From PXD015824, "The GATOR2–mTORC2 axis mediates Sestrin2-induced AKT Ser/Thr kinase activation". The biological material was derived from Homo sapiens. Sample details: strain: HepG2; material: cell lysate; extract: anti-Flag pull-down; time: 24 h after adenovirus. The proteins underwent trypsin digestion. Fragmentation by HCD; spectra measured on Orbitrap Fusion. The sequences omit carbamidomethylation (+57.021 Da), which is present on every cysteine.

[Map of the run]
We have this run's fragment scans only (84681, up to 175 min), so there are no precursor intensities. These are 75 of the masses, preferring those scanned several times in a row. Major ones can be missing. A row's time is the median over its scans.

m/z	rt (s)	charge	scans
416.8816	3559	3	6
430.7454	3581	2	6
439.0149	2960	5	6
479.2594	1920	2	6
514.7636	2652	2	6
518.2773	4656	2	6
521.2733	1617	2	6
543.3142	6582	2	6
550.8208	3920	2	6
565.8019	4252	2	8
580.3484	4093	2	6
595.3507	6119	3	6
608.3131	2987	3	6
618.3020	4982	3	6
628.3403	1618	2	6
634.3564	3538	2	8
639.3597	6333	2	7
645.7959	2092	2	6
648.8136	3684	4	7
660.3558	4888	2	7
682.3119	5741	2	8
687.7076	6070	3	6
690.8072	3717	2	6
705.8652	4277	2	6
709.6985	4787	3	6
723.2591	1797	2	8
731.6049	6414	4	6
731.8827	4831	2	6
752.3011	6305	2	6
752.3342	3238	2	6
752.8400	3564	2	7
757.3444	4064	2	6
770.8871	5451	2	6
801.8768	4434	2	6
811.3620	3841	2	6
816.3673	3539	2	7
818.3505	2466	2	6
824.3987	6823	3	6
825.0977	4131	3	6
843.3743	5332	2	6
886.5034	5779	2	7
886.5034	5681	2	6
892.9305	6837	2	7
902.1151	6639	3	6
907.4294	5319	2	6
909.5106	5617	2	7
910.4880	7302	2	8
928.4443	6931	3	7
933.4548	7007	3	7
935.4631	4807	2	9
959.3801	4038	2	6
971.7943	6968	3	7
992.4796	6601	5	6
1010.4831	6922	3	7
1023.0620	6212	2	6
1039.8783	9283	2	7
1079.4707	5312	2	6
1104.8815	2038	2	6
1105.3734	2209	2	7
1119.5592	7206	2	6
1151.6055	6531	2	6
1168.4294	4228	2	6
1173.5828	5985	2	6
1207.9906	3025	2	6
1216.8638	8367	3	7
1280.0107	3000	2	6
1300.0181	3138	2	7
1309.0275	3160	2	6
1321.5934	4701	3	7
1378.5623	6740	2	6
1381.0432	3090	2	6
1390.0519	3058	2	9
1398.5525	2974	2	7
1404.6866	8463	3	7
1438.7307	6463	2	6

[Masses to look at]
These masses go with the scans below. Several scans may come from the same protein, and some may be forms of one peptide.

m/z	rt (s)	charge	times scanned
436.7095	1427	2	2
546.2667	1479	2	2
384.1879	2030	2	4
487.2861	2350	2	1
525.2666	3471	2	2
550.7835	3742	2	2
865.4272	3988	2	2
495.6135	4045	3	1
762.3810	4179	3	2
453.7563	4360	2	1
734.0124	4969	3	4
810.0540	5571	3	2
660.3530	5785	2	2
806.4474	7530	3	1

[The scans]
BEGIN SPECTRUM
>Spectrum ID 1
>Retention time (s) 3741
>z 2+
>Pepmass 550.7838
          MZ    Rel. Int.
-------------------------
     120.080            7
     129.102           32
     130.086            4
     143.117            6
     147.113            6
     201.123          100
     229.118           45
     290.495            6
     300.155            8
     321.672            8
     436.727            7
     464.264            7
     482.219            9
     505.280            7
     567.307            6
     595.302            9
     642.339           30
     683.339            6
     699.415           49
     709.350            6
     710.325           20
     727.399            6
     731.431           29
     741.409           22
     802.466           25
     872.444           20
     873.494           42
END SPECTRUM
Proposed peptides:
#1 DLMVHNIMK (0.99)
From: Nucleolar protein 9 (NOP9, Q86U38)
Peak annotations: 201.123 a2 | 229.118 b2 | 129.102 y1-H2O | 642.339 y5 | 741.409 y6 | 710.325 b6 | 872.444 y7 | 482.219 internal MVHN | 321.672 y5++ | 505.280 y4 | 464.264 internal VHNI | 436.727 y7++ | 147.113 y1 | 130.086 y1-NH3

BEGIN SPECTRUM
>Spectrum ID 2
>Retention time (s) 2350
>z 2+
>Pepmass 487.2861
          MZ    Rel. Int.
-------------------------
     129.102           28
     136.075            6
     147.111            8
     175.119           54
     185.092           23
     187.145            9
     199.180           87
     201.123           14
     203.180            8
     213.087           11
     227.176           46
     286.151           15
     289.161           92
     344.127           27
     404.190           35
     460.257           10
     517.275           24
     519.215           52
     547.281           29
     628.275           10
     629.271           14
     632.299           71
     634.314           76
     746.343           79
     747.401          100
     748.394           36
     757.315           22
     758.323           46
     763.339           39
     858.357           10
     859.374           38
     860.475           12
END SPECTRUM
Proposed peptides:
#1 ILISSGQQK (0.95)
From: A-kinase anchor protein 11 (AKAP11, Q9UKA4)
Peak annotations: 747.401 y7 | 199.180 a2 | 634.314 y6 | 227.176 b2 | 547.281 y5 | 129.102 y1-H2O | 860.475 y8 | 460.257 y4 | 147.111 y1

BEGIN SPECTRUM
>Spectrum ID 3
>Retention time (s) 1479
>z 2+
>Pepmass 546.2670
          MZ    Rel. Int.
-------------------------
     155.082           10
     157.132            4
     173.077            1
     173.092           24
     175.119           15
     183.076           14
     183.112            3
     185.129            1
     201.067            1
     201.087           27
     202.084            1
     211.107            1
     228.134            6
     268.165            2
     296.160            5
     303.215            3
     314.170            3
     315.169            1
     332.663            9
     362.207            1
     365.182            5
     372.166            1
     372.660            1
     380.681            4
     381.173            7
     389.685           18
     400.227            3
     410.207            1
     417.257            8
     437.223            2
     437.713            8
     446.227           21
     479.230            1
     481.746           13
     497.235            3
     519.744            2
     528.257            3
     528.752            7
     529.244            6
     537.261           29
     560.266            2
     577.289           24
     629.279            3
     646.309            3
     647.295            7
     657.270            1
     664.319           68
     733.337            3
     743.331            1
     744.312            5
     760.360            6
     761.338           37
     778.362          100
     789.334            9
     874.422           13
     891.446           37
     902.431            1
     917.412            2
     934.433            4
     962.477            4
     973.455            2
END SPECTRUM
Proposed peptides:
#1 EALNSCNKR (0.99)
From: Nucleolin (NCL, P19338)
Peak annotations: 778.362 y6 | 664.319 y5 | 891.446 y7 | 761.338 y6-NH3 | 537.261 precursor-H2O++ | 201.087 b2 | 577.289 y4 | 173.092 a2 | 446.227 y7++ | 389.685 y6++ | 175.119 y1 | 183.076 b2-H2O | 874.422 y7-NH3 | 481.746 y8++ | 332.663 y5++ | 437.713 y7-NH3++ | 417.257 y3 | 647.295 y5-NH3 | 381.173 y6-NH3++ | 228.134 internal LN | 296.160 b3-H2O | 157.132 internal AL-CO | 962.477 y8 | 380.681 y6-H2O++ | 303.215 y2 | 400.227 y3-NH3 | 497.235 b5-H2O | 314.170 b3 | 646.309 y5-H2O | 917.412 b8 | 437.223 y7-H2O++ | 560.266 y4-NH3 | 185.129 internal AL | 202.084 internal NS | 657.270 b6-H2O | 410.207 b4-H2O

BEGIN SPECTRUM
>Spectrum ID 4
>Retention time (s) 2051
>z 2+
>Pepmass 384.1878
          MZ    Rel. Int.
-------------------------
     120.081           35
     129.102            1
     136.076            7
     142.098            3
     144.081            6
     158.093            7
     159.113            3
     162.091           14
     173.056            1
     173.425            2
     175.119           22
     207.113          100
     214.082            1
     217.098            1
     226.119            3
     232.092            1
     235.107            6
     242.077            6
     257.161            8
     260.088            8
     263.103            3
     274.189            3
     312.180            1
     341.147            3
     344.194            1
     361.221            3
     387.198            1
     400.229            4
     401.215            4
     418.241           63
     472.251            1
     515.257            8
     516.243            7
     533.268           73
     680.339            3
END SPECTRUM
Proposed peptides:
#1 SFDGSVR (0.99)
From: Nucleolin (NCL, P19338)
Peak annotations: 207.113 a2 | 533.268 y5 | 418.241 y4 | 120.081 imm. F | 175.119 y1 | 515.257 y5-H2O | 257.161 y2-NH3 | 260.088 internal DGS | 516.243 y5-NH3 | 158.093 y1-NH3 | 235.107 b2 | 242.077 internal DGS-H2O | 401.215 y4-NH3 | 400.229 y4-H2O | 263.103 internal FD | 680.339 y6 | 361.221 y3 | 274.189 y2 | 173.056 internal DG | 344.194 y3-NH3 | 217.098 b2-H2O

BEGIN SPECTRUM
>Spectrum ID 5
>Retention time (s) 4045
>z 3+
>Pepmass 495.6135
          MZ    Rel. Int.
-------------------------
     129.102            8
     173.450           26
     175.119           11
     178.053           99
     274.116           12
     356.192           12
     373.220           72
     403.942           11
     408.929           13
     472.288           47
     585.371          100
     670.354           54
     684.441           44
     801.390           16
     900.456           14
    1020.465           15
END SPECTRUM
Proposed peptides:
#1 KDNIQAMVIVPTR (0.99)
From: Probable ATP-dependent RNA helicase DDX6 (DDX6, P26196)
Peak annotations: 585.371 y5 | 373.220 y3 | 670.354 b6 | 472.288 y4 | 684.441 y6 | 801.390 b7 | 900.456 b8 | 356.192 y3-NH3 | 175.119 y1

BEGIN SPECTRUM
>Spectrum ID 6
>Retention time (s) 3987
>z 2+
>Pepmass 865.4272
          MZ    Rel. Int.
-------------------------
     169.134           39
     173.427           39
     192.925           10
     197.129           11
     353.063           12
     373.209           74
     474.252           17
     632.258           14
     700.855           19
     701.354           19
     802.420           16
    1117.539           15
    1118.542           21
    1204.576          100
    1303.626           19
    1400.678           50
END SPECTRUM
Proposed peptides:
#1 ESLPVSGEESQLTPEK (0.90)
From: A-kinase anchor protein 11 (AKAP11, Q9UKA4)
Peak annotations: 1204.576 y11 | 373.209 y3 | 1400.678 y13 | 169.134 internal PV-CO | 701.354 y13++ isotope | 1303.626 y12 | 700.855 y13++ | 474.252 y4 | 802.420 y7 | 1117.539 y10 | 197.129 internal PV

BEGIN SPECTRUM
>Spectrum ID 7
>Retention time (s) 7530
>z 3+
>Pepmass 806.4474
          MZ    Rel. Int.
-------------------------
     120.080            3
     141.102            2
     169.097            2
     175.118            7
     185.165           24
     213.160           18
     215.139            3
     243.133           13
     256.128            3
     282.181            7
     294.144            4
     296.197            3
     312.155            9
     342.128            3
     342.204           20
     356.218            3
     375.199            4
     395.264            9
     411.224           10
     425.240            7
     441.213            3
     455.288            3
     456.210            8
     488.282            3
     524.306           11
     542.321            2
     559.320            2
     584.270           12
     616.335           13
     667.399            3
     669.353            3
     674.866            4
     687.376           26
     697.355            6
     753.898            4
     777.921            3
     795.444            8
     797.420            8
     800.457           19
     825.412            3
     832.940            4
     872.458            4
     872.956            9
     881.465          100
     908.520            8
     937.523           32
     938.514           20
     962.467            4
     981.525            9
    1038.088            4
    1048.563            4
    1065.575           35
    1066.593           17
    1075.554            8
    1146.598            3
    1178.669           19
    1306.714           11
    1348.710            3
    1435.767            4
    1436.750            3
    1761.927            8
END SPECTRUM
Proposed peptides: no reliable match
Some peaks fit a peptide that may have been co-isolated: VLELSIPASAEQIQHLAGAIAER [z=3] - 175.118 y1 | 213.160 b2 | 342.204 b3 | 375.199 y3 | 455.288 b4 | 488.282 y4 | 542.321 b5 | 559.320 y5 | 687.376 y7 | 800.457 y8 | 937.523 y9 | 1065.575 y10 | 1178.669 y11 | 1306.714 y12 | 1435.767 y13 | 1761.927 y17

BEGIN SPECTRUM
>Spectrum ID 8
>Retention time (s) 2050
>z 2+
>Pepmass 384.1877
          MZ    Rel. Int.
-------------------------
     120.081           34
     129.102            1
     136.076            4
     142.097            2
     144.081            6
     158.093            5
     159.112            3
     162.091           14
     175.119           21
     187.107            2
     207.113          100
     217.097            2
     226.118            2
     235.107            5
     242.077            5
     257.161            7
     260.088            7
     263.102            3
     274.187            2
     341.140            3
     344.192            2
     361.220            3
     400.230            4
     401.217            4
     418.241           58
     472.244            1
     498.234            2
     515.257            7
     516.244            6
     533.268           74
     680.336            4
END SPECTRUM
Same precursor as scan 4 and at about the same time. The peaks in common include that scan's b2, y1, y2, y3, y4, y5 and y6.
Proposed peptides:
#1 SFDGSVR (0.99)
From: Nucleolin (NCL, P19338)
Peak annotations: 207.113 a2 | 533.268 y5 | 418.241 y4 | 120.081 imm. F | 175.119 y1 | 260.088 internal DGS | 515.257 y5-H2O | 257.161 y2-NH3 | 516.244 y5-NH3 | 242.077 internal DGS-H2O | 158.093 y1-NH3 | 235.107 b2 | 401.217 y4-NH3 | 680.336 y6 | 400.230 y4-H2O | 159.112 internal SV-CO | 263.102 internal FD | 361.220 y3 | 344.192 y3-NH3 | 274.187 y2 | 217.097 b2-H2O | 187.107 internal SV

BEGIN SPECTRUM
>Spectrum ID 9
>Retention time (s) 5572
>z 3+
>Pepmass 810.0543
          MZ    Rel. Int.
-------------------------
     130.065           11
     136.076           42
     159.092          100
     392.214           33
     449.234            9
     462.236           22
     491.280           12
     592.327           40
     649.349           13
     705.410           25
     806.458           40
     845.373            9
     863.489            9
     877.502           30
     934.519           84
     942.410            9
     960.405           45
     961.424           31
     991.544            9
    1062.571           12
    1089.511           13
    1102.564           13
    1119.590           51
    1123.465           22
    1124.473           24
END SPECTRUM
Proposed peptides: no peptide assigned

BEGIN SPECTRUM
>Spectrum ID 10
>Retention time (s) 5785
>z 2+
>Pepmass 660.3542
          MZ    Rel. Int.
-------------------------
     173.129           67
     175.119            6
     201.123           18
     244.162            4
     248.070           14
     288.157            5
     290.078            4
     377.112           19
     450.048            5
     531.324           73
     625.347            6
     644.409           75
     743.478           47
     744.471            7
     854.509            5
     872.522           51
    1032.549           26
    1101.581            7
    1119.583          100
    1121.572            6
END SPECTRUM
Proposed peptides:
#1 SISCEVLGSVLR (0.99)
From: A-kinase anchor protein 11 (AKAP11, Q9UKA4)
Peak annotations: 1119.583 y10 | 644.409 y6 | 531.324 y5 | 173.129 a2 | 872.522 y8 | 743.478 y7 | 1032.549 y9 | 377.112 internal SCE | 201.123 b2 | 248.070 internal SC | 1101.581 y10-H2O | 175.119 y1 | 288.157 b3 | 854.509 y8-H2O | 290.078 internal CE

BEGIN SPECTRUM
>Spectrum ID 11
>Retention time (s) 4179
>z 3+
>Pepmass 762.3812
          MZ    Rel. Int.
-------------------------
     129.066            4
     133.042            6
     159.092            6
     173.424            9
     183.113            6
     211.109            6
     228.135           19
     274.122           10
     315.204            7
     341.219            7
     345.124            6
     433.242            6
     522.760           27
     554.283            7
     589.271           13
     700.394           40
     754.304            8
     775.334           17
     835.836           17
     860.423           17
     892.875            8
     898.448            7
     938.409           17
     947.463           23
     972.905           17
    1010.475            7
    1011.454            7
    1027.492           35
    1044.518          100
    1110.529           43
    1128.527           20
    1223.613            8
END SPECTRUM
Proposed peptides:
#1 VSMVHGSSLETLPSCPAVTGQK (0.90)
From: A-kinase anchor protein 11 (AKAP11, Q9UKA4)
Peak annotations: 1044.518 y10 | 1110.529 b11-H2O | 700.394 y7 | 1027.492 b10 | 522.760 y10++ | 947.463 y9 | 1128.527 b11 | 860.423 y8 | 1223.613 b12-H2O | 898.448 b9 | 554.283 b5 | 433.242 y4 | 345.124 internal PSC | 133.042 imm. C(cam)

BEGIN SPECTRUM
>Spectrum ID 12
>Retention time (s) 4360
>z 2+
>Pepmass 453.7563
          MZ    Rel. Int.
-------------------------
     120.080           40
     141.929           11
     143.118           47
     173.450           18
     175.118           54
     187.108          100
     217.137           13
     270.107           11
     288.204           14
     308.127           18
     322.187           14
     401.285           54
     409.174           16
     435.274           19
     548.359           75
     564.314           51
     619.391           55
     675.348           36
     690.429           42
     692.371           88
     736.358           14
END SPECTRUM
Proposed peptides:
#1 ESAAFLLR (0.99)
From: Nucleolar protein 4-like (NOL4L, Q96MY1) (or a close relative)
Peak annotations: 548.359 y4 | 619.391 y5 | 401.285 y3 | 175.118 y1 | 690.429 y6 | 120.080 imm. F | 288.204 y2 | 270.107 b3-H2O

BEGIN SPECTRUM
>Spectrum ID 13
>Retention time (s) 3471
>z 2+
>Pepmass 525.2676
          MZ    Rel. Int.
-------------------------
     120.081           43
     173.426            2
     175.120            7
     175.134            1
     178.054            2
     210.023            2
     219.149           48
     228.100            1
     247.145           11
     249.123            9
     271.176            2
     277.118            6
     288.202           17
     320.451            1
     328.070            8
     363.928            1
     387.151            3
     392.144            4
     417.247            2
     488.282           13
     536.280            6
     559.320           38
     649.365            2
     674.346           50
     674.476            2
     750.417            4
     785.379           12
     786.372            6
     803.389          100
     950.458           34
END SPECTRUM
Proposed peptides:
#1 VFEDAAEIR (0.99)
From: Nucleolin (NCL, P19338)
Peak annotations: 803.389 y7 | 674.346 y6 | 219.149 a2 | 120.081 imm. F | 559.320 y5 | 950.458 y8 | 288.202 y2 | 488.282 y4 | 785.379 y7-H2O | 247.145 b2 | 249.123 internal FE-CO | 175.120 y1 | 277.118 internal FE | 392.144 internal FED | 387.151 internal EDAA | 417.247 y3 | 271.176 y2-NH3

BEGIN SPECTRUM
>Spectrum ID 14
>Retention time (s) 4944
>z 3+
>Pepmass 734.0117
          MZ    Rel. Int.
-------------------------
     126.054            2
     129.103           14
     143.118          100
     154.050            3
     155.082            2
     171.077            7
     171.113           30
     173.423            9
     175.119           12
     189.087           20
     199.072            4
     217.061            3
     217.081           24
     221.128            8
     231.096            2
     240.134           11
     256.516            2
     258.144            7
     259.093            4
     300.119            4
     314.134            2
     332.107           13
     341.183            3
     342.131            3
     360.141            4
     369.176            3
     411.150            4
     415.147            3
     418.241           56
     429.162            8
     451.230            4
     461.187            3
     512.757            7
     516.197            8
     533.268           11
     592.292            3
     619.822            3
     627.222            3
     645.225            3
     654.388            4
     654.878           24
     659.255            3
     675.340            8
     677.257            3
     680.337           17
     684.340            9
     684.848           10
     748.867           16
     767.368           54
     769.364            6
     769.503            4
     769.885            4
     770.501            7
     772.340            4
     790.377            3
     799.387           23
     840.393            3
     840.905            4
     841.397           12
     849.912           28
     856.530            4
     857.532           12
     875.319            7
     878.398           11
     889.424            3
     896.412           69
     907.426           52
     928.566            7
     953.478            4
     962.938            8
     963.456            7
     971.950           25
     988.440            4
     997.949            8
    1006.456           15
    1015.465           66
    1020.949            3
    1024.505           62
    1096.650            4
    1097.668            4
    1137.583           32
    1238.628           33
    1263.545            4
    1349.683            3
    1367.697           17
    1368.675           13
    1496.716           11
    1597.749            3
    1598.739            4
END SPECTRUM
Against scan 4, the neutral mass is about 1432.65 Da heavier. The peaks in common include that scan's y1, y4, y5 and y6.
Proposed peptides:
#1 GLSEDTTEETLKESFDGSVR (0.99)
From: Nucleolin (NCL, P19338)
Peak annotations: 143.118 a2 | 896.412 y8 | 1015.465 y18++ | 1024.505 y9 | 418.241 y4 | 767.368 y7 | 907.426 y16++ | 1238.628 y11 | 1137.583 y10 | 171.113 b2 | 849.912 y15++ | 971.950 y17++ | 217.081 internal SE | 799.387 y14++ | 189.087 internal SE-CO | 680.337 y6 | 748.867 y13++ | 1006.456 y18-H2O++ | 332.107 internal SED | 841.397 y15-NH3++ | 175.119 y1 | 1496.716 y13 | 240.134 b3-H2O | 533.268 y5 | 878.398 y8-H2O | 684.848 y12++ isotope | 684.340 y12++ | 962.938 y17-H2O++ | 675.340 y12-H2O++ | 258.144 b3 | 512.757 y9++ | 360.141 internal TEE | 199.072 internal SE-H2O | 259.093 internal EE | 840.905 y15-H2O++ | 619.822 y11++ | 461.187 internal TTEE | 790.377 y14-H2O++ | 369.176 b4-H2O | 342.131 internal TEE-H2O | 231.096 internal TE

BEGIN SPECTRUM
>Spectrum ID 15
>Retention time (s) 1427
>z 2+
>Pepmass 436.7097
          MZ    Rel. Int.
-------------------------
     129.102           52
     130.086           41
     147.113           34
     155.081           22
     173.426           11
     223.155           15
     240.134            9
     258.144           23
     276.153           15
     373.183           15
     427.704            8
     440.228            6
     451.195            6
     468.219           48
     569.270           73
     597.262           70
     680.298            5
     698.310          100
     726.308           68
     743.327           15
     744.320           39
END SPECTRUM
Proposed peptides:
#1 KHDSEEK (0.95)
From: Interferon-inducible GTPase 5 (IRGC, Q6NXR0)
Peak annotations: 698.310 a6 | 569.270 a5 | 597.262 b5 | 726.308 b6 | 129.102 y1-H2O | 468.219 b4 | 130.086 y1-NH3 | 744.320 y6 | 147.113 y1 | 258.144 y2-H2O | 276.153 y2 | 427.704 precursor-H2O++ | 451.195 b4-NH3 | 440.228 a4

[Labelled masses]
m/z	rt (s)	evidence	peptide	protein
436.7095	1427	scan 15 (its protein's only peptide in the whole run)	KHDSEEK	IRGC (rests on one peptide)
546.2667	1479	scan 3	EALNSCNKR	NCL
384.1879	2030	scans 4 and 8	SFDGSVR	NCL
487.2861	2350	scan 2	ILISSGQQK	AKAP11
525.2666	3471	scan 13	VFEDAAEIR	NCL
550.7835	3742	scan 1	DLMVHNIMK	NOP9
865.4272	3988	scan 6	ESLPVSGEESQLTPEK	AKAP11
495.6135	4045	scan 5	KDNIQAMVIVPTR	DDX6
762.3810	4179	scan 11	VSMVHGSSLETLPSCPAVTGQK	AKAP11
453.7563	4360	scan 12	ESAAFLLR	NOL4L (or a close relative)
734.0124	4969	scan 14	GLSEDTTEETLKESFDGSVR	NCL
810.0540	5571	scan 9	unlabelled	-
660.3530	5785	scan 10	SISCEVLGSVLR	AKAP11
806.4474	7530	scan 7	unlabelled	-

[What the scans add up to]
- Scans 2, 6, 10 and 11: 4 peptides of A-kinase anchor protein 11 (AKAP11, Q9UKA4). These scans cover residues 235-243, 494-505, 969-984 and 1012-1033 of its 1901 residues.
- Scans 3, 4, 8, 13 and 14: 4 peptides of Nucleolin (NCL, P19338). These scans cover residues 412-420, 538-546 and 578-597 of its 710 residues.